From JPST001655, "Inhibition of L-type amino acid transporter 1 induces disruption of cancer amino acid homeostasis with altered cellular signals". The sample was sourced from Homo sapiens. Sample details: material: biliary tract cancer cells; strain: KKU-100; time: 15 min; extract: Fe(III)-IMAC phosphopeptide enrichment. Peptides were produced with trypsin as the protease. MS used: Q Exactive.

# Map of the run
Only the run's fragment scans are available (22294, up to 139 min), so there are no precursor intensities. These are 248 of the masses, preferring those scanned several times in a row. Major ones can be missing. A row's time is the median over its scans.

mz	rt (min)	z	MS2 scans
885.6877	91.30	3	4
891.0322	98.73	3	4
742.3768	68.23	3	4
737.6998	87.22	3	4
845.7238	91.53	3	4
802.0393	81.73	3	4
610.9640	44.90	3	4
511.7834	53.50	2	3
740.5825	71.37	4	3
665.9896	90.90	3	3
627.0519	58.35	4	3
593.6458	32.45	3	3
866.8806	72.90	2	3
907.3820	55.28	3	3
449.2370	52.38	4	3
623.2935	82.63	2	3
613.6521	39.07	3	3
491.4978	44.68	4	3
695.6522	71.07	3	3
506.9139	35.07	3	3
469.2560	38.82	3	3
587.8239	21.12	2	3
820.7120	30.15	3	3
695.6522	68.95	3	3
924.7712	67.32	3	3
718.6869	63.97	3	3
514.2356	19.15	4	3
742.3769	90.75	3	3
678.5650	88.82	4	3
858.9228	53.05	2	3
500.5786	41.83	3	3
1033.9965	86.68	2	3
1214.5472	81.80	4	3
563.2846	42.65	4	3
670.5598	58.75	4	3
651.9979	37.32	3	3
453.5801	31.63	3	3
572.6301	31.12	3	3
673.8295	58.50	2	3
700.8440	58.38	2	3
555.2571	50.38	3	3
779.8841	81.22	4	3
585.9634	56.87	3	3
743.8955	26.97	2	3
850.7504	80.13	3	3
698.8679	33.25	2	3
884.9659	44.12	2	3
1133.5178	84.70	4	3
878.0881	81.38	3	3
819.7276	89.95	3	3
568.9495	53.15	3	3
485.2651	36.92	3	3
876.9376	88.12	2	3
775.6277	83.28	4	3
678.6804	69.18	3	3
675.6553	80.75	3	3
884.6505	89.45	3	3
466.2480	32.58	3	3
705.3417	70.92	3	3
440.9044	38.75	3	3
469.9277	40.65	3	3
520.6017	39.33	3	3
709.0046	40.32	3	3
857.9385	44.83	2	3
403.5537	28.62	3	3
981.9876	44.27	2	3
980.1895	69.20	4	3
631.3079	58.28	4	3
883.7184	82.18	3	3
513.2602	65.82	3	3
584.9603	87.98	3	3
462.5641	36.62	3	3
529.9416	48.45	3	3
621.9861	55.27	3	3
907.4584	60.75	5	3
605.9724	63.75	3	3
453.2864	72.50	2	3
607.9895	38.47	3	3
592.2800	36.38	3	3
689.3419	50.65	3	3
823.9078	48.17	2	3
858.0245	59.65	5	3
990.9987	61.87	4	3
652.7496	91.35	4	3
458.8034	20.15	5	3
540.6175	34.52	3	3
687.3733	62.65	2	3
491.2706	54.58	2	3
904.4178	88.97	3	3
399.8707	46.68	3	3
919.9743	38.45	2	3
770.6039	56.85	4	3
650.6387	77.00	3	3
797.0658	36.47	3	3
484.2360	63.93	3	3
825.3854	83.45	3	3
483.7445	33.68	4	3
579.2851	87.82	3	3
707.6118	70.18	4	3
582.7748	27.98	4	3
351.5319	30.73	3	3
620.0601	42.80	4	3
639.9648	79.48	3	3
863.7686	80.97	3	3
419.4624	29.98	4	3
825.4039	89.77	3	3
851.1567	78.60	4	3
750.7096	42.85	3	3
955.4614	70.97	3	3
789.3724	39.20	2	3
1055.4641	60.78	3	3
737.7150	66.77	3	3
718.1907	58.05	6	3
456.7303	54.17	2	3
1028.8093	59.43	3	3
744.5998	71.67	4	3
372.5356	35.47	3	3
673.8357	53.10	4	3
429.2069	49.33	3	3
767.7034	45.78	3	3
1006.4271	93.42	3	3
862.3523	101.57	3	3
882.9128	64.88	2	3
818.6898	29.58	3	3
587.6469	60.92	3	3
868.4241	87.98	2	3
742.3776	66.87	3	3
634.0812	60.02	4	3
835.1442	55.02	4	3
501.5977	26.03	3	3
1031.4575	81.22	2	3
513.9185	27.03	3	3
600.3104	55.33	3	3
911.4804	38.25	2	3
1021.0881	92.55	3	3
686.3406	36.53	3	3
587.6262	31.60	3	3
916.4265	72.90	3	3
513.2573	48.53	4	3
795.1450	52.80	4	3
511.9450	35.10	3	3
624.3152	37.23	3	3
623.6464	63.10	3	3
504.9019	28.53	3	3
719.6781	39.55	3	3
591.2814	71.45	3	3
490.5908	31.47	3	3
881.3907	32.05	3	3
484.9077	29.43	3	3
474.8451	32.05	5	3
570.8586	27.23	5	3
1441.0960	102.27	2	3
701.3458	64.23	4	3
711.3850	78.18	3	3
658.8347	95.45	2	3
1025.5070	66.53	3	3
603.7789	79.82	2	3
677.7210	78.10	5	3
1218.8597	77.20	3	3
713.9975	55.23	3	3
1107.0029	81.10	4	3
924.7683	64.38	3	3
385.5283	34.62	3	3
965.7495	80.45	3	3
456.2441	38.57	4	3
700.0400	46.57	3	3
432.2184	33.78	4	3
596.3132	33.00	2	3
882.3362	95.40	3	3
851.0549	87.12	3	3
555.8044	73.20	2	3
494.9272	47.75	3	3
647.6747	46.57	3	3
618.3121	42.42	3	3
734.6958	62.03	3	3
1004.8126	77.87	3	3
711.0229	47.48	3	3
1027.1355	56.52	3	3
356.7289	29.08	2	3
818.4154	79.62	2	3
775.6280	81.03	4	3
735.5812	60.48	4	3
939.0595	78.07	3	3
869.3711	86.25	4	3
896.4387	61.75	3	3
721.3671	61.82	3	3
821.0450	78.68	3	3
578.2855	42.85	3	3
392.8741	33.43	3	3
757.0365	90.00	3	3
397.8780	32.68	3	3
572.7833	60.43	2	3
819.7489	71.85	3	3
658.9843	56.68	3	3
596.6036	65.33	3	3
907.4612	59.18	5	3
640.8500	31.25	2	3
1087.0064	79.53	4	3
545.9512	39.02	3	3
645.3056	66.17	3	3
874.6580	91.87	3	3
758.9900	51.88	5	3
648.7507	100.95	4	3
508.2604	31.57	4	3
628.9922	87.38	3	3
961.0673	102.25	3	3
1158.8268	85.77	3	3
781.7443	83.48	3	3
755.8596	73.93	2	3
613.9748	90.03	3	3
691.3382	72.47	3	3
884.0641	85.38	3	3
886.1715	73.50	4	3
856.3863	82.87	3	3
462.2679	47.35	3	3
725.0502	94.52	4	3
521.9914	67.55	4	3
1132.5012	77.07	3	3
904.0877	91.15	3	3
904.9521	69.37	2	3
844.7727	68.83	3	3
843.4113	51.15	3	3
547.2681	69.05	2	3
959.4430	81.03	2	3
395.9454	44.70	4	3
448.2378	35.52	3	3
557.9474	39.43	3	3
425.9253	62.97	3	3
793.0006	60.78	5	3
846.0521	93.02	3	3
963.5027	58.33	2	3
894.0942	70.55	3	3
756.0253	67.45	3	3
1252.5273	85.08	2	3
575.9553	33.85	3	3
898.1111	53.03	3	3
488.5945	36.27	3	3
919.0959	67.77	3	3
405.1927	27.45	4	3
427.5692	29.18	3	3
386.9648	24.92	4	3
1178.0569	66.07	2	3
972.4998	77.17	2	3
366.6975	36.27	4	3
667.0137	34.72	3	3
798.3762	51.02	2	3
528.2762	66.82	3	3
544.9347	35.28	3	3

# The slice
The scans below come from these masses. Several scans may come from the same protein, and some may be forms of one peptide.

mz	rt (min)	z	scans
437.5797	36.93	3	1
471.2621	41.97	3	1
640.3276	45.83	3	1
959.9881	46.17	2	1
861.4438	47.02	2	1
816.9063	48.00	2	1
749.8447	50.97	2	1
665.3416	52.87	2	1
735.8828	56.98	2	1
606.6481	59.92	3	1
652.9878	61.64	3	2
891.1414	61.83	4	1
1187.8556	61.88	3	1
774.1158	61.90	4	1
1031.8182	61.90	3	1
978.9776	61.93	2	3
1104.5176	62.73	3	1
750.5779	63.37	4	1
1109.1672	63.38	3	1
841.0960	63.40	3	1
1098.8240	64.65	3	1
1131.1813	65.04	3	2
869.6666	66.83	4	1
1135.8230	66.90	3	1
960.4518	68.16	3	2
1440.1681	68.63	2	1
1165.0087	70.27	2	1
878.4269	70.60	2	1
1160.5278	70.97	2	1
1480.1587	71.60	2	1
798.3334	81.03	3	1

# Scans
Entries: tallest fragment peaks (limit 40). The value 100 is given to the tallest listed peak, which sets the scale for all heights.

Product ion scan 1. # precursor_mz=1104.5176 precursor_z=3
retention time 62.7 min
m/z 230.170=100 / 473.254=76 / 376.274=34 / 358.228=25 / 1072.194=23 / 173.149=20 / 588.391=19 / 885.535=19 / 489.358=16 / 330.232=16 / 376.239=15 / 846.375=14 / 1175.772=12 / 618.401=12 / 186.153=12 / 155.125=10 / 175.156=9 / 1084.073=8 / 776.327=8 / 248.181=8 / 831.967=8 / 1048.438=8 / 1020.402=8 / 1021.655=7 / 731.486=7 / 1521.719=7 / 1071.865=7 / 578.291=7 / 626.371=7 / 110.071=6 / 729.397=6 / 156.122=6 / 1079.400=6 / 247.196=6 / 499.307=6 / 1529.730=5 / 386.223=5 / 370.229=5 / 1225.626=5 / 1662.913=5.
Call: [+229.1629]-QN[+0.9840]GS[+79.9663]NDSDRYSDNEEDSK[+229.1629]IELK[+229.1629]
Probability correct: 0.90
Not ruled out: none close
Explained peaks: tag ion = 230.170, a1+ = 330.232, b1+ = 358.228, y1+ = 376.274, b2+ = 473.254, y2+ = 489.358, y6++ = 588.391, y3+ = 618.401, y4+ = 731.486, b12-H3PO4++ = 776.327, y10++ = 831.967, p-H3PO4+++ = 1071.865, p-H3PO4+++ iso1 = 1072.194, y14-NH3++ = 1084.073, y6+ = 1175.772, y10+ = 1662.913

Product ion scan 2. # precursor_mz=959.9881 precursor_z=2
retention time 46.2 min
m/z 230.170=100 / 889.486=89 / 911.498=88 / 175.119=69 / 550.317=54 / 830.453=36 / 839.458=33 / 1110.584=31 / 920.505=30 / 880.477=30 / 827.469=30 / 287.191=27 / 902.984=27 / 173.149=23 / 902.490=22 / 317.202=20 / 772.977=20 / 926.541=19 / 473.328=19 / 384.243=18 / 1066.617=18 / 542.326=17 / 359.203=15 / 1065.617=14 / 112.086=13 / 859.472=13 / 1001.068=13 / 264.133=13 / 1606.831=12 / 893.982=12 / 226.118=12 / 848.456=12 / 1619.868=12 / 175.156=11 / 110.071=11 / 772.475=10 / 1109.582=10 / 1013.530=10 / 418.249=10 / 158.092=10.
Call: [+229.1629]-STS[+79.9663]HDRVPQSVQIR
Probability correct: 0.85
Not ruled out: none close
Explained peaks: H immonium = 110.071, R-NH3 immonium = 112.086, y1-NH3+ = 158.092, y1+ = 175.119, tag ion = 230.170, b1+ = 317.202, b2+ = 418.249, y7+ = 827.469, y8+ = 926.541, y9-NH3+ = 1065.617, y9-NH3+ iso1 = 1066.617

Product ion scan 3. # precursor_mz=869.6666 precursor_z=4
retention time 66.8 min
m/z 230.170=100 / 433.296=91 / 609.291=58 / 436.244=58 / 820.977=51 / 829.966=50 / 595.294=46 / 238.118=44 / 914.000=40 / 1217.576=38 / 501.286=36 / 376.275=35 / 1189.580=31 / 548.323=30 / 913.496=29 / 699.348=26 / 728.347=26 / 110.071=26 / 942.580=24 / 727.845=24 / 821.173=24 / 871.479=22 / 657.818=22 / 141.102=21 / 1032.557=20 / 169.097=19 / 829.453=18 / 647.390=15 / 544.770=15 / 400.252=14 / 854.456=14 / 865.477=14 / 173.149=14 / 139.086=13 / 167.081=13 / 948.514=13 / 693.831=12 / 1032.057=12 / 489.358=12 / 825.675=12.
Call: [+229.1629]-LREQDC[+57.0215]GEPAS[+79.9663]PAAS[+79.9663]ISRLSGEQVDGK[+229.1629]
Probability correct: 0.30
Not ruled out: [+229.1629]-LREQDC[+57.0215]GEPAS[+79.9663]PAASISRLS[+79.9663]GEQVDGK[+229.1629] (confidence 0.30); [+229.1629]-LREQDC[+57.0215]GEPAS[+79.9663]PAASIS[+79.9663]RLSGEQVDGK[+229.1629] (confidence 0.30)
Explained peaks (best match): tag ion = 230.170, y1+ = 376.275, y2+ = 433.296, b5++ = 436.244, b7++ = 544.770, y3+ = 548.323, b8++ = 609.291, y4+ = 647.390, b9++ = 657.818, b11-H3PO4++ = 727.845, b11-H3PO4++ iso1 = 728.347, y14-H3PO4++ = 829.453, b5-NH3+ = 854.456, b5+ = 871.479, y16-H3PO4++ = 913.496, y16-H3PO4++ iso1 = 914.000, a8+ = 1189.580, b8+ = 1217.576

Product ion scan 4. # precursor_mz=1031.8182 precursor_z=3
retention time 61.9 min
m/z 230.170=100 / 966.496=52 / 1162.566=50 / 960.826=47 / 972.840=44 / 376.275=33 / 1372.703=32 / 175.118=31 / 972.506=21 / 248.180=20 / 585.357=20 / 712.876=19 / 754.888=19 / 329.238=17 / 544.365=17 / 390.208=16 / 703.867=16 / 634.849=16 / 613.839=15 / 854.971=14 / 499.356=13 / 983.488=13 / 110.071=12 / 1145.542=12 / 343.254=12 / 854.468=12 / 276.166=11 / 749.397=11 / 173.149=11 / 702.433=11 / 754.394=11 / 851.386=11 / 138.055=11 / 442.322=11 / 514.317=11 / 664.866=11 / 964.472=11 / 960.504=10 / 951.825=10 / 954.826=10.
Call: [+229.1629]-LREQGT[+79.9663]ESRSST[+79.9663]PLPTISSSAENTR
Probability correct: 0.30
Not ruled out: [+229.1629]-LREQGTES[+79.9663]RSST[+79.9663]PLPTISSSAENTR (confidence 0.25); [+229.1629]-LREQGT[+79.9663]ESRS[+79.9663]STPLPTISSSAENTR (confidence 0.05); [+229.1629]-LREQGT[+79.9663]ESRSS[+79.9663]TPLPTISSSAENTR (confidence 0.05)
Explained peaks (best match): y1+ = 175.118, tag ion = 230.170, y2+ = 276.166, b1+ = 343.254, y3+ = 390.208, b2+ = 499.356, b9-H3PO4++ = 634.849, y8+ = 851.386, y9+ = 964.472, y11-NH3+ = 1145.542, y11+ = 1162.566, y13+ = 1372.703

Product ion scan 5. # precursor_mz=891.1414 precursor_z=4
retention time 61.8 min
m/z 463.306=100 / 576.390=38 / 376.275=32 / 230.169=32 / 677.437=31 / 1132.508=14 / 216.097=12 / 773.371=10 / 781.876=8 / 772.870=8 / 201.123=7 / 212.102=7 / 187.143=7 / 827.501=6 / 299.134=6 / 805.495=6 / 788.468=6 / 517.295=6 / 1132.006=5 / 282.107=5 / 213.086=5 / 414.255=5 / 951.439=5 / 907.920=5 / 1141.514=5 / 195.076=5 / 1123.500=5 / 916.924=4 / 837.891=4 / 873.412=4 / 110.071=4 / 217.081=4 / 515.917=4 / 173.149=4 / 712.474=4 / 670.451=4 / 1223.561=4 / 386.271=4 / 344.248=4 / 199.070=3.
Call: [+229.1629]-RGLRDS[+79.9663]HSS[+79.9663]EEDEAS[+79.9663]SQTDLSQTISK[+229.1629]
Probability correct: 0.05
Not ruled out: [+229.1629]-RGLRDS[+79.9663]HS[+79.9663]S[+79.9663]EEDEASSQTDLSQTISK[+229.1629] (confidence 0.05); [+229.1629]-RGLRDS[+79.9663]HSSEEDEAS[+79.9663]S[+79.9663]QTDLSQTISK[+229.1629] (confidence 0.05); [+229.1629]-RGLRDS[+79.9663]HSS[+79.9663]EEDEASS[+79.9663]QTDLSQTISK[+229.1629] (confidence 0.05)
Explained peaks (best match): H immonium = 110.071, int. TD-H2O = 199.070, int. LS = 201.123, int. SQ = 216.097, int. TD = 217.081, tag ion = 230.169, y1+ = 376.275, b1+ = 386.271, b5++ = 414.255, y2+ = 463.306, b7-H3PO4++ = 517.295, y3+ = 576.390, y4+ = 677.437, b4+ = 712.474, y5-NH3+ = 788.468, y5+ = 805.495, b5+ = 827.501, y18-H3PO4++ = 1123.500

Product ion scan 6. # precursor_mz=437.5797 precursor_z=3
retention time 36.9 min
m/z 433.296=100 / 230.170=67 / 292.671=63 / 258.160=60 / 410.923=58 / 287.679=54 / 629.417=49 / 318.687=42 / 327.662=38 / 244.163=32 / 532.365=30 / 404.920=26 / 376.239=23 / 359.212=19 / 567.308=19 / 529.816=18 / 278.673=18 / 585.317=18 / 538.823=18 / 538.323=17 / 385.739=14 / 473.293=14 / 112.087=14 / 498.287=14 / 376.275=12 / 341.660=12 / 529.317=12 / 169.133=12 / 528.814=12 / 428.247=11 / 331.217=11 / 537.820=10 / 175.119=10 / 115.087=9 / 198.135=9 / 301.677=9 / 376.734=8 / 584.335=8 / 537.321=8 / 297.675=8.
Call: [+229.1629]-ERS[+79.9663]PVGK[+229.1629]
Probability correct: 0.99
Not ruled out: none close
Explained peaks: R-NH3 immonium = 112.087, tag ion = 230.170, b2++ = 258.160, b3-H3PO4++ = 292.671, a1+ = 331.217, b3++ = 341.660, b1+ = 359.212, y1+ = 376.275, p-H3PO4+++ = 404.920, y2+ = 433.296, b2-NH3+ = 498.287, y3+ = 532.365, b3-H3PO4+ = 584.335, y4+ = 629.417

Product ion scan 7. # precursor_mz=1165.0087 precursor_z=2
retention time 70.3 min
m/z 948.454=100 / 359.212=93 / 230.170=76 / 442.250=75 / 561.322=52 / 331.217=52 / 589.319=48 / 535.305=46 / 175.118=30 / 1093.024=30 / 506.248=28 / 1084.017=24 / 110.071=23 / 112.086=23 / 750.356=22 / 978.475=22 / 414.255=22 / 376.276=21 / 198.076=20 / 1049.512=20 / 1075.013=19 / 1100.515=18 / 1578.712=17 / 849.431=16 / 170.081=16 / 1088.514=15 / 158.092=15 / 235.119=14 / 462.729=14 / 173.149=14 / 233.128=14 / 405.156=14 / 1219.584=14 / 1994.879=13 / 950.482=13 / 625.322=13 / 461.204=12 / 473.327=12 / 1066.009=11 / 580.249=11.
Call: [+229.1629]-EM[+15.9949]FPYEAS[+79.9663]TPTGISASC[+57.0215]R
Probability correct: 0.65
Not ruled out: [+229.1629]-EM[+15.9949]FPY[+79.9663]EASTPTGISASC[+57.0215]R (confidence 0.15); [+229.1629]-EM[+15.9949]FPYEAST[+79.9663]PTGISASC[+57.0215]R (confidence 0.15)
Explained peaks (best match): R-NH3 immonium = 112.086, y1-NH3+ = 158.092, y1+ = 175.118, tag ion = 230.170, a1+ = 331.217, b1+ = 359.212, y3-NH3+ = 405.156, b2-CH4SO+ = 442.250, int. PYEA = 461.204, b2+ = 506.248, y5+ = 580.249, b3-CH4SO+ = 589.319, a3+ = 625.322, b5-CH4SO+ = 849.431, y9+ = 948.454, b6-CH4SO+ = 978.475, y10+ = 1049.512, y15-H3PO4+ = 1578.712, b16+ = 1994.879

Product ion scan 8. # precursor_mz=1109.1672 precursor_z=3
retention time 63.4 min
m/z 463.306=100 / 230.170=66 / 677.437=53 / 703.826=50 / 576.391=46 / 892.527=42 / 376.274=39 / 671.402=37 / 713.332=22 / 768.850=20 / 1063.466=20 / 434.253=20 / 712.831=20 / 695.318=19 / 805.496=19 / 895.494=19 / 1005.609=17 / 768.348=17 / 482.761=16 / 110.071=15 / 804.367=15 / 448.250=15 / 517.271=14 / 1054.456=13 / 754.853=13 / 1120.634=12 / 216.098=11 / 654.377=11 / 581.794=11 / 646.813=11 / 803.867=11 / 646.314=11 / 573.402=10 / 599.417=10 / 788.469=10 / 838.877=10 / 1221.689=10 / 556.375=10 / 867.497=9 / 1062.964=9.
Call: [+229.1629]-GLRDSHS[+79.9663]SEEDEAS[+79.9663]SQTDLSQTISK[+229.1629]
Probability correct: 0.45
Not ruled out: [+229.1629]-GLRDSHS[+79.9663]SEEDEASS[+79.9663]QTDLSQTISK[+229.1629] (confidence 0.40); [+229.1629]-GLRDSHS[+79.9663]SEEDEASSQT[+79.9663]DLSQTISK[+229.1629] (confidence 0.05)
Explained peaks (best match): H immonium = 110.071, int. SQ = 216.098, tag ion = 230.170, y1+ = 376.274, b6++ = 448.250, y2+ = 463.306, b7-H3PO4++ = 482.761, b3+ = 556.375, y3+ = 576.391, b4-NH3+ = 654.377, b4+ = 671.402, y4+ = 677.437, b11-H3PO4++ = 712.831, b11-H3PO4++ iso1 = 713.332, y5-NH3+ = 788.469, y5+ = 805.496, a6+ = 867.497, y6+ = 892.527, b6+ = 895.494, y7+ = 1005.609, y8+ = 1120.634, y9+ = 1221.689

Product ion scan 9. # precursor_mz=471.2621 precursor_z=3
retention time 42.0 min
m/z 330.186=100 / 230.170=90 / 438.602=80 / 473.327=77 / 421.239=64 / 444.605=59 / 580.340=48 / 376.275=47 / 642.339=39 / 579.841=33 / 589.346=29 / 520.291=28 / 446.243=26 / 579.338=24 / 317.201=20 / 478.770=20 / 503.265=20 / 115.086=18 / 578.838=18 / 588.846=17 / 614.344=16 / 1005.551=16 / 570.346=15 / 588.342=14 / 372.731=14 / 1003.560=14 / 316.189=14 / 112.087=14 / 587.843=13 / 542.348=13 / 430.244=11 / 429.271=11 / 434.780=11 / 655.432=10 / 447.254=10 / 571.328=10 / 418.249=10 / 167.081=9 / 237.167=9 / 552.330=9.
Call: [+229.1629]-SEGRIS[+79.9663]PK[+229.1629]
Probability correct: 0.99
Not ruled out: none close
Explained peaks: R-NH3 immonium = 112.087, tag ion = 230.170, y2++ = 237.167, b1+ = 317.201, b4++ = 330.186, y1+ = 376.275, a2+ = 418.249, b6-H3PO4++ = 421.239, y6-H3PO4++ = 434.780, p-H3PO4+++ = 438.602, b2+ = 446.243, y2+ = 473.327, b3+ = 503.265, y3-H3PO4+ = 542.348, b4-NH3+ = 642.339, y4-H3PO4+ = 655.432

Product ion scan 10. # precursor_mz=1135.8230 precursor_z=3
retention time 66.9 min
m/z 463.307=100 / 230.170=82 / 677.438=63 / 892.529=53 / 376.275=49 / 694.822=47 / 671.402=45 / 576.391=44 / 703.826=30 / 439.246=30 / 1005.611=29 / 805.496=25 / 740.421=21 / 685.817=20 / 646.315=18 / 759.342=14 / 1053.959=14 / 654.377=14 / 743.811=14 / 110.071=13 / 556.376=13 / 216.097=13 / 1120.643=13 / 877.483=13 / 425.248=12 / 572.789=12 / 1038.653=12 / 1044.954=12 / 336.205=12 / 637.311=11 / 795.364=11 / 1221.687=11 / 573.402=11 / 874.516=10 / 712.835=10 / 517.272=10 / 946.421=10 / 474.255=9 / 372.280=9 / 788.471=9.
Call: [+229.1629]-GLRDS[+79.9663]HSSEEDEAS[+79.9663]S[+79.9663]QTDLSQTISK[+229.1629]
Probability correct: 0.60
Not ruled out: [+229.1629]-GLRDS[+79.9663]HS[+79.9663]S[+79.9663]EEDEASSQTDLSQTISK[+229.1629] (confidence 0.05)
Explained peaks (best match): H immonium = 110.071, int. SQ = 216.097, tag ion = 230.170, b4++ = 336.205, a2+ = 372.280, y1+ = 376.275, b6-H3PO4++ = 439.246, y2+ = 463.307, b3+ = 556.376, y3+ = 576.391, b4-NH3+ = 654.377, b4+ = 671.402, y4+ = 677.438, b11-H3PO4++ = 712.835, b5-H3PO4+ = 740.421, y5-NH3+ = 788.471, y5+ = 805.496, y6-H2O+ = 874.516, b6-H3PO4+ = 877.483, y6+ = 892.529, y7+ = 1005.611, y8+ = 1120.643, y9+ = 1221.687

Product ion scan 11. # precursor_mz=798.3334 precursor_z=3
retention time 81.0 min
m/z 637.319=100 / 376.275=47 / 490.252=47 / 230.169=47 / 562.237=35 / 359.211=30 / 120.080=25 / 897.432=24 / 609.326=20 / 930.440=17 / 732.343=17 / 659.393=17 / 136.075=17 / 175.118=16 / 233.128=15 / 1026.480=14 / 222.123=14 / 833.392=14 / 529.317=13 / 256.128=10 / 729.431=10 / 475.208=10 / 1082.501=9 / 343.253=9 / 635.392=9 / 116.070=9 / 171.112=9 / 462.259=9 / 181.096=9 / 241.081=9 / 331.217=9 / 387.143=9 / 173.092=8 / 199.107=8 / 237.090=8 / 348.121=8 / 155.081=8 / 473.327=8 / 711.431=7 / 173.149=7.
Call: [+229.1629]-EMFPYEAST[+79.9663]PTGISAS[+79.9663]C[+57.0215]R
Probability correct: 0.55
Not ruled out: [+229.1629]-EMFPYEAS[+79.9663]TPTGISAS[+79.9663]C[+57.0215]R (confidence 0.25); [+229.1629]-EMFPYEAST[+79.9663]PTGIS[+79.9663]ASC[+57.0215]R (confidence 0.10); [+229.1629]-EMFPYEAS[+79.9663]TPTGIS[+79.9663]ASC[+57.0215]R (confidence 0.05)
Explained peaks (best match): F immonium = 120.080, Y immonium = 136.075, int. GI = 171.112, y1+ = 175.118, int. PT-H2O = 181.096, int. PT = 199.107, tag ion = 230.169, int. PTG = 256.128, a1+ = 331.217, b1+ = 359.211, a2+ = 462.259, y4-H3PO4+ = 475.208, b2+ = 490.252, y5-H3PO4+ = 562.237, a3+ = 609.326, b3+ = 637.319, y7-H3PO4+ = 732.343, y8-H3PO4+ = 833.392, b5+ = 897.432, y9-H3PO4+ = 930.440, b6+ = 1026.480

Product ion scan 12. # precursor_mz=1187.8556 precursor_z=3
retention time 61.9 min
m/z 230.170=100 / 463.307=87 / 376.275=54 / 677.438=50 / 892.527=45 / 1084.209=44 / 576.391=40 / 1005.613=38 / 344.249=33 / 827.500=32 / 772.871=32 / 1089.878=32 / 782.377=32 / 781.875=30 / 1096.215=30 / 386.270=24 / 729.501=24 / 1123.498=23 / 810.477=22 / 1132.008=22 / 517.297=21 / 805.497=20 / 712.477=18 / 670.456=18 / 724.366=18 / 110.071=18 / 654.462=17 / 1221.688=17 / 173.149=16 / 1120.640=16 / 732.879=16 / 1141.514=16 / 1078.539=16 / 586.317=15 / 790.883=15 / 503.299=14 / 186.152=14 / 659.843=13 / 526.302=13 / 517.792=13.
Call: [+229.1629]-RGLRDS[+79.9663]HSSEEDEAS[+79.9663]S[+79.9663]QTDLSQTISK[+229.1629]
Probability correct: 0.30
Not ruled out: [+229.1629]-RGLRDSHSS[+79.9663]EEDEAS[+79.9663]S[+79.9663]QTDLSQTISK[+229.1629] (confidence 0.25); [+229.1629]-RGLRDSHS[+79.9663]SEEDEAS[+79.9663]S[+79.9663]QTDLSQTISK[+229.1629] (confidence 0.20)
Explained peaks (best match): H immonium = 110.071, tag ion = 230.170, y1+ = 376.275, b1+ = 386.270, y2+ = 463.307, b7-H3PO4++ = 517.297, y3+ = 576.391, y4+ = 677.438, b4+ = 712.477, b12-H3PO4++ = 790.883, y5+ = 805.497, b5-NH3+ = 810.477, b5+ = 827.500, y6+ = 892.527, y7+ = 1005.613, y8+ = 1120.640, y18-H3PO4++ = 1123.498, y9+ = 1221.688

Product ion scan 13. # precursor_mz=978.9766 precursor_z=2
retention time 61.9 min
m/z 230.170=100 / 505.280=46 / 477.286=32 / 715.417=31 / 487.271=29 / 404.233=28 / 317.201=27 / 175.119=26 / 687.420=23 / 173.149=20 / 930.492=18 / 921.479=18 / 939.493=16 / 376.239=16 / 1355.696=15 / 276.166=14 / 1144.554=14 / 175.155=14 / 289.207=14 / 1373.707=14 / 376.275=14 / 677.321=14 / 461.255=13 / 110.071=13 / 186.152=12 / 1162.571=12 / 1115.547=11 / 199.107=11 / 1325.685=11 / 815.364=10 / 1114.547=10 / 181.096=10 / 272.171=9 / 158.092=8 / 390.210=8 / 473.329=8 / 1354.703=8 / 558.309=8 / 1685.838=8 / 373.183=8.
Call: [+229.1629]-SSTPLPTISS[+79.9663]SAENTR
Probability correct: 0.50
Not ruled out: [+229.1629]-SSTPLPTIS[+79.9663]SSAENTR (confidence 0.25); [+229.1629]-SSTPLPT[+79.9663]ISSSAENTR (confidence 0.20)
Explained peaks (best match): y1-NH3+ = 158.092, y1+ = 175.119, int. TP-H2O = 181.096, int. TP = 199.107, tag ion = 230.170, y2+ = 276.166, a1+ = 289.207, b1+ = 317.201, y3-NH3+ = 373.183, a2+ = 376.239, y3+ = 390.210, b2+ = 404.233, a3+ = 477.286, b3-H2O+ = 487.271, b3+ = 505.280, y6+ = 677.321, a5+ = 687.420, b5+ = 715.417, y11-H3PO4+ = 1144.554, y13-H3PO4+ = 1354.703

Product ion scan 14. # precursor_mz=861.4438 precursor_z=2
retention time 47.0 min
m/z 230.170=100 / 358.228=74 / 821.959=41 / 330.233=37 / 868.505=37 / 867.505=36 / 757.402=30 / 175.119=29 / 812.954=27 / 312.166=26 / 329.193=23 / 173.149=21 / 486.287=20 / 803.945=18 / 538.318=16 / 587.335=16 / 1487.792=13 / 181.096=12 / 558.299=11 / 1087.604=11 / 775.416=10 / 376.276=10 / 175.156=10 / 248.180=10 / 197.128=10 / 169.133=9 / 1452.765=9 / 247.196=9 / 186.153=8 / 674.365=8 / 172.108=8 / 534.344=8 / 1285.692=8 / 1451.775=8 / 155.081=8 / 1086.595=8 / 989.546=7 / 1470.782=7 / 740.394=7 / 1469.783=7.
Call: [+229.1629]-QQTST[+79.9663]PVLTQPGR
Probability correct: 0.95
Not ruled out: none close
Explained peaks: int. PG = 155.081, int. PV-CO = 169.133, y1+ = 175.119, int. PV = 197.128, tag ion = 230.170, y3-NH3+ = 312.166, y3+ = 329.193, a1+ = 330.233, b1+ = 358.228, b2+ = 486.287, y5+ = 558.299, b3+ = 587.335, b4+ = 674.365, b5-H3PO4+ = 757.402, y8+ = 867.505, y8+ iso1 = 868.505

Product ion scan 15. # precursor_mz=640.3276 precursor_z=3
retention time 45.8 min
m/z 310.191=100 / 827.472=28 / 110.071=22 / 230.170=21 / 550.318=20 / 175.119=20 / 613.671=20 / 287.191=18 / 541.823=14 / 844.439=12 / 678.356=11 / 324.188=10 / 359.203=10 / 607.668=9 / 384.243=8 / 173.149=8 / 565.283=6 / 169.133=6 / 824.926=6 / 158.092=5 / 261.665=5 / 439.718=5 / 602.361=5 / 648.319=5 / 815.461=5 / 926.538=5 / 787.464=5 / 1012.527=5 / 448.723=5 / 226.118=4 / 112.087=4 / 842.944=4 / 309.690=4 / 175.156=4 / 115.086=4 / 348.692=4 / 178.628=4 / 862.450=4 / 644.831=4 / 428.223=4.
Call: [+229.1629]-S[+79.9663]TSHDRVPQSVQIR
Probability correct: 0.45
Not ruled out: [+229.1629]-STS[+79.9663]HDRVPQSVQIR (confidence 0.25); [+229.1629]-ST[+79.9663]SHDRVPQSVQIR (confidence 0.20)
Explained peaks (best match): H immonium = 110.071, R-NH3 immonium = 112.087, y1-NH3+ = 158.092, y1+ = 175.119, tag ion = 230.170, y9++ = 541.823, y5+ = 602.361, p-H3PO4+++ = 607.668, y7+ = 827.472, y8+ = 926.538

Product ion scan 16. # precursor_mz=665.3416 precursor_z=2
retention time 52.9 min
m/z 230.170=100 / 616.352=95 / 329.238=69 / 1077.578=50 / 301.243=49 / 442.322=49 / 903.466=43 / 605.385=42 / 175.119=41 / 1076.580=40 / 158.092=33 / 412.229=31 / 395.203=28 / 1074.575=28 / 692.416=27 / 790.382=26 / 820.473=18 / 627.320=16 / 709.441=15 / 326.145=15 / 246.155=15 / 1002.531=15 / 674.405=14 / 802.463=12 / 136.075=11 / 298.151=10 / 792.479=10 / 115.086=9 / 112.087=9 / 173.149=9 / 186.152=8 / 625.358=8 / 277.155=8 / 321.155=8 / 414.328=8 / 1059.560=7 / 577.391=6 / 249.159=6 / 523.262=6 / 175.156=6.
Call: [+229.1629]-VIYSQPS[+79.9663]AR
Probability correct: 0.99
Not ruled out: none close
Explained peaks: R-NH3 immonium = 112.087, Y immonium = 136.075, y1-NH3+ = 158.092, y1+ = 175.119, tag ion = 230.170, y2+ = 246.155, int. IY-CO = 249.159, int. IY = 277.155, a1+ = 301.243, b1+ = 329.238, y4-H3PO4+ = 412.229, a2+ = 414.328, b2+ = 442.322, a3+ = 577.391, b3+ = 605.385, p-H3PO4++ = 616.352, y6-H3PO4+ = 627.320, b4-H2O+ = 674.405, b4+ = 692.416, y7-H3PO4+ = 790.382, a5+ = 792.479, b5-H2O+ = 802.463, b5+ = 820.473, y8-H3PO4+ = 903.466

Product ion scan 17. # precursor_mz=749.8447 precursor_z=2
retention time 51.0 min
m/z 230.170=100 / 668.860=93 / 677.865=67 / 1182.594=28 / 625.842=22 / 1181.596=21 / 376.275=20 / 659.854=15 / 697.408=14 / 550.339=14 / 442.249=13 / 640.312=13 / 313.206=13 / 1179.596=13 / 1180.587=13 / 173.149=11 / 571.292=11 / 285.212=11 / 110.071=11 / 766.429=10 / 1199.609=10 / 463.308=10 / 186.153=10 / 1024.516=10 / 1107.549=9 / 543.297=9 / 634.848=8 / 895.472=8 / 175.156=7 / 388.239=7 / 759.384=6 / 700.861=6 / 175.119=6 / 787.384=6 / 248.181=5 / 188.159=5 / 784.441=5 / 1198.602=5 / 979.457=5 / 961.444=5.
Call: [+229.1629]-M[+15.9949]EES[+79.9663]FSSK[+229.1629]
Probability correct: 0.90
Not ruled out: none close
Explained peaks: tag ion = 230.170, y1+ = 376.275, b2-CH4SO+ = 442.249, y2+ = 463.308, y3+ = 550.339, b3-CH4SO+ = 571.292, y4+ = 697.408, p-H3PO4++ = 700.861, y5-H3PO4+ = 766.429, y6-H3PO4+ = 895.472, y7-H3PO4+ = 1024.516

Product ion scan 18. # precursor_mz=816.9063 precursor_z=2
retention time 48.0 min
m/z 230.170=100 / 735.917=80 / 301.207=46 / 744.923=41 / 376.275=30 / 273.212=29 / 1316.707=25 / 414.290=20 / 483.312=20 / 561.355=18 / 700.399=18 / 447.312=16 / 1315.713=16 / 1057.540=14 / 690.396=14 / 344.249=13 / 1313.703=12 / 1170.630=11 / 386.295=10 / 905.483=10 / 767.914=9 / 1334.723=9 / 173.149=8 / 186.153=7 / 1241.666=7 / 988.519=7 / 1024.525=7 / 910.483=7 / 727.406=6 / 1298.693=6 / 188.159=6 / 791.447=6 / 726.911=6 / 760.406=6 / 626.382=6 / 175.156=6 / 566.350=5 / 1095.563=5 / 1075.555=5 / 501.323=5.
Call: [+229.1629]-ALS[+79.9663]M[+15.9949]NTENAK[+229.1629]
Probability correct: 0.98
Not ruled out: none close
Explained peaks: tag ion = 230.170, a1+ = 273.212, b1+ = 301.207, y1+ = 376.275, a2+ = 386.295, b2+ = 414.290, y2+ = 447.312, b3-H3PO4+ = 483.312, y3+ = 561.355, y4+ = 690.396, p-H3PO4++ = 767.914, y5+ = 791.447, y6+ = 905.483, y7-CH4SO+ = 988.519

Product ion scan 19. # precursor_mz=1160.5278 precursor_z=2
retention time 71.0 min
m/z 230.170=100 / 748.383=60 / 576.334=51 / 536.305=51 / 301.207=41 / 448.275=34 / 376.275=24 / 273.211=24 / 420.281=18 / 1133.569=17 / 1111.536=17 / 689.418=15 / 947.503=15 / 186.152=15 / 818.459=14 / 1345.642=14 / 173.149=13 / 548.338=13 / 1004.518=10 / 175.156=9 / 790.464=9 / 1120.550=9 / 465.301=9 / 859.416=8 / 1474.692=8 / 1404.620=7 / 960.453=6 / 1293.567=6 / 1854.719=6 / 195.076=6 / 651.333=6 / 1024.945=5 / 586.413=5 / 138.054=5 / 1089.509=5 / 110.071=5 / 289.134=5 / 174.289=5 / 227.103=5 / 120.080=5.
Call: [+229.1629]-AFQLEEGEET[+79.9663]EPDC[+57.0215]K[+229.1629]
Probability correct: 0.99
Not ruled out: none close
Explained peaks: F immonium = 120.080, int. EP = 227.103, tag ion = 230.170, a1+ = 273.211, b1+ = 301.207, y1+ = 376.275, a2+ = 420.281, b2+ = 448.275, y2+ = 536.305, a3+ = 548.338, b3+ = 576.334, y3+ = 651.333, b4+ = 689.418, y4+ = 748.383, a5+ = 790.464, b5+ = 818.459, y5-H2O+ = 859.416, b6+ = 947.503, b7+ = 1004.518, y7-H3PO4+ = 1089.509, p-H3PO4++ = 1111.536, b8+ = 1133.569, b10-H3PO4+ = 1345.642, y10-H3PO4+ = 1404.620, b11-H3PO4+ = 1474.692

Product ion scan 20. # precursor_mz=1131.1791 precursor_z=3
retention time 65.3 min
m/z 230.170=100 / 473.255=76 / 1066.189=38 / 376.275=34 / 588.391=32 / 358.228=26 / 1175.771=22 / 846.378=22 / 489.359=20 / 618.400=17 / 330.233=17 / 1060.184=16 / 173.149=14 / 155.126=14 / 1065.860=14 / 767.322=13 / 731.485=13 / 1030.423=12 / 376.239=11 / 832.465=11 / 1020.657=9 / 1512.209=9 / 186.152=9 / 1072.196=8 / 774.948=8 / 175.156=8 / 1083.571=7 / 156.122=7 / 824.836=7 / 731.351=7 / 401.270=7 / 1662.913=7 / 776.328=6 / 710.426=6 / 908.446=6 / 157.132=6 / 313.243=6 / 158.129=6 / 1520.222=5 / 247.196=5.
Against scan 1, the neutral mass is about 79.98 Da heavier. Shared peaks include that scan's b1+, b2+, y1+, y2+, y3+, y4+, y6+ and y6++.
Call: [+229.1629]-QN[+0.9840]GS[+79.9663]NDS[+79.9663]DRYSDNEEDSK[+229.1629]IELK[+229.1629]
Probability correct: 0.85
Not ruled out: none close
Explained peaks: tag ion = 230.170, a1+ = 330.233, b1+ = 358.228, y1+ = 376.275, b2+ = 473.255, y2+ = 489.359, y6++ = 588.391, y3+ = 618.400, y8++ = 710.426, y4+ = 731.485, y9++ = 774.948, y14-H2O++ = 1083.571, y6+ = 1175.771

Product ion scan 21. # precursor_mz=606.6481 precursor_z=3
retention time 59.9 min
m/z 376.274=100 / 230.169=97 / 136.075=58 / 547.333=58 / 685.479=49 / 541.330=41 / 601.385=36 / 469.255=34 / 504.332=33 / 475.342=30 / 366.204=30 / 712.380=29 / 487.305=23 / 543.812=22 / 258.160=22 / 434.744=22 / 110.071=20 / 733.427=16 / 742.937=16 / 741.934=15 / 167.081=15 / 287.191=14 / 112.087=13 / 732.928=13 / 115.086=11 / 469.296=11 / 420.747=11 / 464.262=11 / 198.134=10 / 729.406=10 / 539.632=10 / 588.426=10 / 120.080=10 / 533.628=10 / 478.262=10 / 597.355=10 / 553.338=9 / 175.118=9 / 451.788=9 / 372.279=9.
Call: [+229.1629]-GIS[+79.9663]QDRS[+79.9663]PLVK[+229.1629]
Probability correct: 0.99
Not ruled out: none close
Explained peaks: R-NH3 immonium = 112.087, tag ion = 230.169, b1+ = 287.191, a2+ = 372.279, y1+ = 376.274, b6-H3PO4++ = 434.744, b3-H3PO4+ = 469.296, y2+ = 475.342, y3+ = 588.426, b4-H3PO4+ = 597.355, y4+ = 685.479, b5-H3PO4+ = 712.380

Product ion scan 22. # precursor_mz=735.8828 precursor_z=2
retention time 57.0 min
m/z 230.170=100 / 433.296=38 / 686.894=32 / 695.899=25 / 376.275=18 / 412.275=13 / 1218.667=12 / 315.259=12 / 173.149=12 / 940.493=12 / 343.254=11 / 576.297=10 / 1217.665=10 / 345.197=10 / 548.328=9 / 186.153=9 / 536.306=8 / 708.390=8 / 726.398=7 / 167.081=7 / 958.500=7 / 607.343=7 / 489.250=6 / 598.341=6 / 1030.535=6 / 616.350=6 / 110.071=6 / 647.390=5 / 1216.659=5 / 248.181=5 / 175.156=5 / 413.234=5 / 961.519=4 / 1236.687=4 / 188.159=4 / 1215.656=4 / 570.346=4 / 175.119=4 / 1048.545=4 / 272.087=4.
Call: [+229.1629]-LS[+79.9663]GEQVDGK[+229.1629]
Probability correct: 0.99
Not ruled out: none close
Explained peaks: tag ion = 230.170, a1+ = 315.259, b1+ = 343.254, y1+ = 376.275, b2-H3PO4+ = 412.275, y2+ = 433.296, y3+ = 548.328, b4-H3PO4+ = 598.341, y4+ = 647.390, p-H3PO4++ = 686.894, b5-H3PO4+ = 726.398, b7-H3PO4+ = 940.493, y7+ = 961.519, y8-H3PO4+ = 1030.535

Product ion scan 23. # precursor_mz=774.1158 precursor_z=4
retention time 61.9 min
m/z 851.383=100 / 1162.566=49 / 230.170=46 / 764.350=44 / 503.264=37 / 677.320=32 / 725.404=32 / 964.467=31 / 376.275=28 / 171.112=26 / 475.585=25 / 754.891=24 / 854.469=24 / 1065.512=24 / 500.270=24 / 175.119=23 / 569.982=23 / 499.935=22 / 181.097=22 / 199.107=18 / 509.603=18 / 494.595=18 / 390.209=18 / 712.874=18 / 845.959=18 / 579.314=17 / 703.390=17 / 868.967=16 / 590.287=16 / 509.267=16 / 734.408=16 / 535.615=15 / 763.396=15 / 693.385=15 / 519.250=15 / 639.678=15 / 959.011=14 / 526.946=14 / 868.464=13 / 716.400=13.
Call: [+229.1629]-LREQGTESRSS[+79.9663]T[+79.9663]PLPTISSSAENTR
Probability correct: 0.15
Not ruled out: [+229.1629]-LREQGTESRS[+79.9663]ST[+79.9663]PLPTISSSAENTR (confidence 0.15); [+229.1629]-LREQGT[+79.9663]ESRSST[+79.9663]PLPTISSSAENTR (confidence 0.15); [+229.1629]-LREQGTES[+79.9663]RSST[+79.9663]PLPTISSSAENTR (confidence 0.15)
Explained peaks (best match): y1+ = 175.119, tag ion = 230.170, y3+ = 390.209, y4+ = 519.250, y5+ = 590.287, y6+ = 677.320, y7+ = 764.350, y8+ = 851.383, y9+ = 964.467, y10+ = 1065.512, y11+ = 1162.566

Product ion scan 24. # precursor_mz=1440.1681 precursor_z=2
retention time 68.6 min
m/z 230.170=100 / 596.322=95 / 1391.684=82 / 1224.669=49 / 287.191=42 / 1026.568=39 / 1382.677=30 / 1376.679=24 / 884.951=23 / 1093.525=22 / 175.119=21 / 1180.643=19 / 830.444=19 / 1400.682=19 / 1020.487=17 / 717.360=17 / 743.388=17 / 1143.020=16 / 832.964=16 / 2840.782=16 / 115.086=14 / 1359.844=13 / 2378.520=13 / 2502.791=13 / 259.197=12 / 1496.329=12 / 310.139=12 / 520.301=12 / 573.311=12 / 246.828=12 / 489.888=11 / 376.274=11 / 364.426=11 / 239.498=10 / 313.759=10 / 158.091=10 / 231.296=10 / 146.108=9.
Call: [+229.1629]-GPPDFSS[+79.9663]DEEREPTPVLGSGAAAAGR
Probability correct: 0.60
Not ruled out: [+229.1629]-GPPDFS[+79.9663]SDEEREPTPVLGSGAAAAGR (confidence 0.25)
Explained peaks (best match): y1-NH3+ = 158.091, y1+ = 175.119, tag ion = 230.170, a1+ = 259.197, b1+ = 287.191, int. PPD = 310.139, y7+ = 573.311, b4+ = 596.322, y9+ = 717.360, b5+ = 743.388, y10+ = 830.444, y12+ = 1026.568, y22-H3PO4++ = 1093.525, y14+ = 1224.669

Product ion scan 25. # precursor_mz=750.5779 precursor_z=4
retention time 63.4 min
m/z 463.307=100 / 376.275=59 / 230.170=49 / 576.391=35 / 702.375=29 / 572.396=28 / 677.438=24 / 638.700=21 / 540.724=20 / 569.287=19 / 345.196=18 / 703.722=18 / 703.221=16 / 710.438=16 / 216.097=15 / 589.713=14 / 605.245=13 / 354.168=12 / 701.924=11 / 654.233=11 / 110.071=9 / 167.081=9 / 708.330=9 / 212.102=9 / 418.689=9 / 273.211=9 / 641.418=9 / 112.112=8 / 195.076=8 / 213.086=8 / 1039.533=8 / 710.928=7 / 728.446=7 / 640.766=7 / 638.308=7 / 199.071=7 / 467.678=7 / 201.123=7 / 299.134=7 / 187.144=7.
Call: [+229.1629]-DSHS[+79.9663]S[+79.9663]EEDEASSQTDLSQTISK[+229.1629]
Probability correct: 0.85
Not ruled out: none close
Explained peaks: H immonium = 110.071, int. LS = 201.123, int. SQ = 216.097, tag ion = 230.170, b1+ = 345.196, y1+ = 376.275, y2+ = 463.307, b6-H3PO4++ = 467.678, b3+ = 569.287, y3+ = 576.391, b8-H3PO4++ = 589.713, b4-H3PO4+ = 638.308, b8++ = 638.700, b9-H3PO4++ = 654.233, y4+ = 677.438, b9++ = 703.221, b9++ iso1 = 703.722

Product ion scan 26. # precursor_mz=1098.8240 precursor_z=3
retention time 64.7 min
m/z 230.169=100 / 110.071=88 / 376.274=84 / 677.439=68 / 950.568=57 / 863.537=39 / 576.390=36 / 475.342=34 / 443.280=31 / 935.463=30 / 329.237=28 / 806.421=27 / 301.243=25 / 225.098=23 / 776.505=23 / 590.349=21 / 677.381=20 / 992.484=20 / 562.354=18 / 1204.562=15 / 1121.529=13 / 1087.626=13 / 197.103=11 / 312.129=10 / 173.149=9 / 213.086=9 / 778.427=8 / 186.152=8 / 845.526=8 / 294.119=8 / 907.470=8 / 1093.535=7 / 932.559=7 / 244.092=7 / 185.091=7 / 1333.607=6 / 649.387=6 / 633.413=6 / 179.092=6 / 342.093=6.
Call: [+229.1629]-VNFSEEGET[+79.9663]EEDDQDSSHSSVTTVK[+229.1629]
Probability correct: 0.50
Not ruled out: [+229.1629]-VNFSEEGETEEDDQDS[+79.9663]SHSSVTTVK[+229.1629] (confidence 0.35); [+229.1629]-VNFSEEGETEEDDQDSS[+79.9663]HSSVTTVK[+229.1629] (confidence 0.15)
Explained peaks (best match): H immonium = 110.071, int. SH-CO = 197.103, int. SH = 225.098, tag ion = 230.169, int. DQ = 244.092, int. SSH-H2O = 294.119, a1+ = 301.243, int. SSH = 312.129, b1+ = 329.237, y1+ = 376.274, b2+ = 443.280, y2+ = 475.342, a3+ = 562.354, y3+ = 576.390, b3+ = 590.349, a4+ = 649.387, b4+ = 677.381, y4+ = 677.439, y5+ = 776.505, a5+ = 778.427, b5+ = 806.421, y6-H2O+ = 845.526, y6+ = 863.537, a6+ = 907.470, y7-H2O+ = 932.559, b6+ = 935.463, y7+ = 950.568, b7+ = 992.484, y8+ = 1087.626, a8+ = 1093.535, b8+ = 1121.529, b9-H3PO4+ = 1204.562, b10-H3PO4+ = 1333.607

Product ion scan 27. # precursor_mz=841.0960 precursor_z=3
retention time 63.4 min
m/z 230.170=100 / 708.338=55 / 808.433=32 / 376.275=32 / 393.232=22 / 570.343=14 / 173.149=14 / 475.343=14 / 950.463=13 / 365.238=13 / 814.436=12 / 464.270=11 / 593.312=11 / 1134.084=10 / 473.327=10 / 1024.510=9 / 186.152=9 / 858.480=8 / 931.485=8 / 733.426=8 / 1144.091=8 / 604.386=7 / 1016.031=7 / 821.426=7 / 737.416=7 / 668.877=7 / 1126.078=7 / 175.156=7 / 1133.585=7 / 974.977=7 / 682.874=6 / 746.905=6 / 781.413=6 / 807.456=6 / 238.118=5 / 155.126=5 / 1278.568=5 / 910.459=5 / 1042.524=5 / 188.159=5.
Call: [+229.1629]-YAEDIEGK[+229.1629]QS[+79.9663]EEEVK[+229.1629]
Probability correct: 0.99
Not ruled out: none close
Explained peaks: tag ion = 230.170, a1+ = 365.238, y1+ = 376.275, b1+ = 393.232, b2+ = 464.270, y2+ = 475.343, b3+ = 593.312, y3+ = 604.386, b8++ = 682.874, b4+ = 708.338, y4+ = 733.426, y9-H3PO4++ = 737.416, b9++ = 746.905, b10-H3PO4++ = 781.413, p-H3PO4+++ = 808.433, b5+ = 821.426, y11-H3PO4++ = 858.480, b12-H3PO4++ = 910.459, y6-H3PO4+ = 931.485, b6+ = 950.463, b13-H3PO4++ = 974.977, y14-H3PO4++ = 1016.031, b14-H3PO4++ = 1024.510

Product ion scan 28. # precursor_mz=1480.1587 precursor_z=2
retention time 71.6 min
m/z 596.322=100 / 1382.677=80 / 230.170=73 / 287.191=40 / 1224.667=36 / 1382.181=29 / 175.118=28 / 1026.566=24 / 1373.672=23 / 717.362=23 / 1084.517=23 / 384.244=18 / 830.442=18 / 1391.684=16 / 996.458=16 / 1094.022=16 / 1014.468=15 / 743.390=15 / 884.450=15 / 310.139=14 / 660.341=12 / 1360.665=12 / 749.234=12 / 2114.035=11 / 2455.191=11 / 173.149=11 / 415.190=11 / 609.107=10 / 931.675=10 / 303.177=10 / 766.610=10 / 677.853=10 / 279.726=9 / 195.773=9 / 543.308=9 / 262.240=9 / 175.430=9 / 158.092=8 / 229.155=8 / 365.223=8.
Call: [+229.1629]-GPPDFS[+79.9663]S[+79.9663]DEEREPTPVLGSGAAAAGR
Probability correct: 0.70
Not ruled out: [+229.1629]-GPPDFSS[+79.9663]DEEREPT[+79.9663]PVLGSGAAAAGR (confidence 0.10); [+229.1629]-GPPDFS[+79.9663]SDEEREPT[+79.9663]PVLGSGAAAAGR (confidence 0.10)
Explained peaks (best match): y1-NH3+ = 158.092, y1+ = 175.118, tag ion = 230.170, b1+ = 287.191, y3+ = 303.177, int. PPD = 310.139, b2+ = 384.244, int. EER = 415.190, b4+ = 596.322, y8+ = 660.341, y9+ = 717.362, b5+ = 743.390, y10+ = 830.442, y18++ = 884.450, y12+ = 1026.566, y14+ = 1224.667

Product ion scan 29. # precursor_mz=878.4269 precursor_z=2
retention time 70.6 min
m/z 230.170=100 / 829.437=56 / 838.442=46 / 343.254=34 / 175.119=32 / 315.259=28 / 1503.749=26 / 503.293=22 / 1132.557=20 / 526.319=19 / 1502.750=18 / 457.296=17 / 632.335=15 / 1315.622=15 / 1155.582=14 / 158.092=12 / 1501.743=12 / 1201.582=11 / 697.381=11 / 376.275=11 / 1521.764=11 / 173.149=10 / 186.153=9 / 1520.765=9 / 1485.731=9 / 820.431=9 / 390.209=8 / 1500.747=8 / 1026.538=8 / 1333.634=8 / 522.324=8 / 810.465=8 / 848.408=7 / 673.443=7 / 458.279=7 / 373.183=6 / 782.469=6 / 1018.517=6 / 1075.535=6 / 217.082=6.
Call: [+229.1629]-LNS[+79.9663]GGGLSEELGSAR
Probability correct: 0.99
Not ruled out: none close
Explained peaks: y1-NH3+ = 158.092, y1+ = 175.119, int. SE = 217.082, tag ion = 230.170, a1+ = 315.259, b1+ = 343.254, y4-NH3+ = 373.183, y4+ = 390.209, b2+ = 457.296, y5+ = 503.293, b3-H3PO4+ = 526.319, y6+ = 632.335, b6-H3PO4+ = 697.381, b7-H3PO4+ = 810.465, p-H3PO4++ = 829.437, y8+ = 848.408, y10+ = 1018.517, b9-H3PO4+ = 1026.538, y11+ = 1075.535, y12+ = 1132.557, b10-H3PO4+ = 1155.582, y13-H3PO4+ = 1201.582, y14-H3PO4+ = 1315.622

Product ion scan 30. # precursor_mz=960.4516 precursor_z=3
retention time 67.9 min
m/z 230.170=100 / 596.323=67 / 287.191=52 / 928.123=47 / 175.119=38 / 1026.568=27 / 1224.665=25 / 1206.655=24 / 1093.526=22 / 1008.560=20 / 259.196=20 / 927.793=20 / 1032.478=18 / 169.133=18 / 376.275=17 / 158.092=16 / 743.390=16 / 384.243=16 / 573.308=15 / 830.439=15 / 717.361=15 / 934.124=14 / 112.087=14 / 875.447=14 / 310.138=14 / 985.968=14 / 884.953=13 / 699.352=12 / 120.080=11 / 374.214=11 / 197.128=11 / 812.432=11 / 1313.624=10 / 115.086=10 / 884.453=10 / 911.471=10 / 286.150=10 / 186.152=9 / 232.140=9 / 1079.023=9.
Call: [+229.1629]-GPPDFSSDEEREPT[+79.9663]PVLGSGAAAAGR
Probability correct: 0.70
Not ruled out: [+229.1629]-GPPDFS[+79.9663]SDEEREPTPVLGSGAAAAGR (confidence 0.10); [+229.1629]-GPPDFSS[+79.9663]DEEREPTPVLGSGAAAAGR (confidence 0.10)
Explained peaks (best match): R-NH3 immonium = 112.087, F immonium = 120.080, y1-NH3+ = 158.092, int. PV-CO = 169.133, y1+ = 175.119, int. PV = 197.128, tag ion = 230.170, y2+ = 232.140, a1+ = 259.196, y3-NH3+ = 286.150, b1+ = 287.191, int. PPD = 310.138, y4+ = 374.214, b2+ = 384.243, y7+ = 573.308, b4+ = 596.323, y9-H2O+ = 699.352, y9+ = 717.361, b5+ = 743.390, y10-H2O+ = 812.432, y18-H3PO4++ = 875.447, p-H3PO4+++ = 927.793, p-H3PO4+++ iso1 = 928.123, y12-H2O+ = 1008.560, y12+ = 1026.568, b8+ = 1032.478, y22-H3PO4++ = 1093.526, y14-H3PO4+ = 1206.655

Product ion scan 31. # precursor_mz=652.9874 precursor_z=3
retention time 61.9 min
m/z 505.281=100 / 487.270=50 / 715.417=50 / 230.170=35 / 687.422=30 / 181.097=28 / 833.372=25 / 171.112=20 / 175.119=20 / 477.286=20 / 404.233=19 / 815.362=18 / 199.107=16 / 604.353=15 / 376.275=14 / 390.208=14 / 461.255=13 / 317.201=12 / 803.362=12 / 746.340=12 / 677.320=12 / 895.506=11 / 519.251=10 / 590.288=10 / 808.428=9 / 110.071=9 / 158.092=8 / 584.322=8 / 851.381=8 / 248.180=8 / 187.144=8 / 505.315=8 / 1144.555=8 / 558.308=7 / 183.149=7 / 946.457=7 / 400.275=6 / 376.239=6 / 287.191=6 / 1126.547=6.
Call: [+229.1629]-SSTPLPTISS[+79.9663]SAENTR
Probability correct: 0.70
Not ruled out: [+229.1629]-SSTPLPTIS[+79.9663]SSAENTR (confidence 0.15); [+229.1629]-SSTPLPT[+79.9663]ISSSAENTR (confidence 0.10)
Explained peaks (best match): y1-NH3+ = 158.092, int. TP-CO = 171.112, y1+ = 175.119, int. TP-H2O = 181.097, int. TP = 199.107, tag ion = 230.170, b1+ = 317.201, a2+ = 376.239, y3+ = 390.208, b2+ = 404.233, a3+ = 477.286, b3-H2O+ = 487.270, b3+ = 505.281, y4+ = 519.251, b4-H2O+ = 584.322, y5+ = 590.288, y6+ = 677.320, a5+ = 687.422, b5+ = 715.417, y7-H3PO4+ = 746.340, y8-H3PO4+ = 833.372, b7-H2O+ = 895.506, y9-H3PO4+ = 946.457, y11-H3PO4+ = 1144.555

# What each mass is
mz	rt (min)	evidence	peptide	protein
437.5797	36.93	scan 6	[+229.1629]-ERS[+79.9663]PVGK[+229.1629]	TOR1AIP1
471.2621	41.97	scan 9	[+229.1629]-SEGRIS[+79.9663]PK[+229.1629]	FZD6
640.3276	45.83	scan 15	[+229.1629]-S[+79.9663]TSHDRVPQSVQIR (site uncertain)	ARHGAP21
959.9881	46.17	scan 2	[+229.1629]-STS[+79.9663]HDRVPQSVQIR	ARHGAP21
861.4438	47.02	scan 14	[+229.1629]-QQTST[+79.9663]PVLTQPGR	ARHGAP21
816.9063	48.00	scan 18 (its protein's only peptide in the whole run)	[+229.1629]-ALS[+79.9663]M[+15.9949]NTENAK[+229.1629]	SLC4A7 (or a close relative) (rests on one peptide)
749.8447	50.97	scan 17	[+229.1629]-M[+15.9949]EES[+79.9663]FSSK[+229.1629]	TMPO
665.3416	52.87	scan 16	[+229.1629]-VIYSQPS[+79.9663]AR	F11R
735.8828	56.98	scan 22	[+229.1629]-LS[+79.9663]GEQVDGK[+229.1629]	FZD6
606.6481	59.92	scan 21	[+229.1629]-GIS[+79.9663]QDRS[+79.9663]PLVK[+229.1629]	ARHGAP21
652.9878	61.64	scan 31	[+229.1629]-SSTPLPTISS[+79.9663]SAENTR (site uncertain)	TMPO
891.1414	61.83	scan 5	[+229.1629]-RGLRDS[+79.9663]HSS[+79.9663]EEDEAS[+79.9663]SQTDLSQTISK[+229.1629] (only a guess)	TOR1AIP1, if the peptide is right
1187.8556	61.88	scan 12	[+229.1629]-RGLRDS[+79.9663]HSSEEDEAS[+79.9663]S[+79.9663]QTDLSQTISK[+229.1629] (only a guess)	TOR1AIP1, if the peptide is right
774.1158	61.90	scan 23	[+229.1629]-LREQGTESRSS[+79.9663]T[+79.9663]PLPTISSSAENTR (only a guess)	TMPO, if the peptide is right
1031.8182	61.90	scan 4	[+229.1629]-LREQGT[+79.9663]ESRSST[+79.9663]PLPTISSSAENTR (only a guess)	TMPO, if the peptide is right
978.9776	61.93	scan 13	[+229.1629]-SSTPLPTISS[+79.9663]SAENTR (site uncertain)	TMPO
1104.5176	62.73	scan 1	[+229.1629]-QN[+0.9840]GS[+79.9663]NDSDRYSDNEEDSK[+229.1629]IELK[+229.1629]	TMPO
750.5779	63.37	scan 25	[+229.1629]-DSHS[+79.9663]S[+79.9663]EEDEASSQTDLSQTISK[+229.1629]	TOR1AIP1
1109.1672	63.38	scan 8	[+229.1629]-GLRDSHS[+79.9663]SEEDEAS[+79.9663]SQTDLSQTISK[+229.1629] (site uncertain)	TOR1AIP1
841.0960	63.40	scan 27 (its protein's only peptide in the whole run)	[+229.1629]-YAEDIEGK[+229.1629]QS[+79.9663]EEEVK[+229.1629]	CHD9 (rests on one peptide)
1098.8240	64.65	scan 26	[+229.1629]-VNFSEEGET[+79.9663]EEDDQDSSHSSVTTVK[+229.1629] (site uncertain)	TOR1AIP1
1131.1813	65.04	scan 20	[+229.1629]-QN[+0.9840]GS[+79.9663]NDS[+79.9663]DRYSDNEEDSK[+229.1629]IELK[+229.1629]	TMPO
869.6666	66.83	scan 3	[+229.1629]-LREQDC[+57.0215]GEPAS[+79.9663]PAAS[+79.9663]ISRLSGEQVDGK[+229.1629] (site uncertain)	FZD6
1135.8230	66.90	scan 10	[+229.1629]-GLRDS[+79.9663]HSSEEDEAS[+79.9663]S[+79.9663]QTDLSQTISK[+229.1629] (uncertain)	TOR1AIP1, if the peptide is right
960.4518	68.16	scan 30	[+229.1629]-GPPDFSSDEEREPT[+79.9663]PVLGSGAAAAGR (site uncertain)	TMPO
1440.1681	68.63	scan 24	[+229.1629]-GPPDFSS[+79.9663]DEEREPTPVLGSGAAAAGR (site uncertain)	TMPO
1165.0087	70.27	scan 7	[+229.1629]-EM[+15.9949]FPYEAS[+79.9663]TPTGISASC[+57.0215]R (site uncertain)	TMPO
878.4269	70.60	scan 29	[+229.1629]-LNS[+79.9663]GGGLSEELGSAR	EHMT2
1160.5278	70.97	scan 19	[+229.1629]-AFQLEEGEET[+79.9663]EPDC[+57.0215]K[+229.1629]	COIL
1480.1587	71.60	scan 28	[+229.1629]-GPPDFS[+79.9663]S[+79.9663]DEEREPTPVLGSGAAAAGR (site uncertain)	TMPO
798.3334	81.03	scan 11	[+229.1629]-EMFPYEAST[+79.9663]PTGISAS[+79.9663]C[+57.0215]R (site uncertain)	TMPO

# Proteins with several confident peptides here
- Scans 1, 7, 11, 13, 17, 20, 24, 28, 30 and 31: 5 peptides of Lamina-associated polypeptide 2, isoforms beta/gamma (TMPO, P42167). These scans cover residues 61-86, 158-195, 347-364 and 382-389 of its 454 residues. Scans 4 and 23 may belong here too.
- Scans 2, 14, 15 and 21: 3 peptides of Rho GTPase-activating protein 21 (ARHGAP21, Q5T5U3). These scans cover residues 230-242, 441-454 and 610-620 of its 1958 residues.
- Scans 3, 9 and 22: 3 peptides of Frizzled-6 (FZD6, O60353). These scans cover residues 610-636 and 648-655 of its 706 residues.
- Scans 6, 8, 25 and 26: 4 peptides of Torsin-1A-interacting protein 1 (TOR1AIP1, Q5JTV8). These scans cover residues 77-83, 150-174 and 212-236 of its 583 residues. Scans 5, 10 and 12 may belong here too.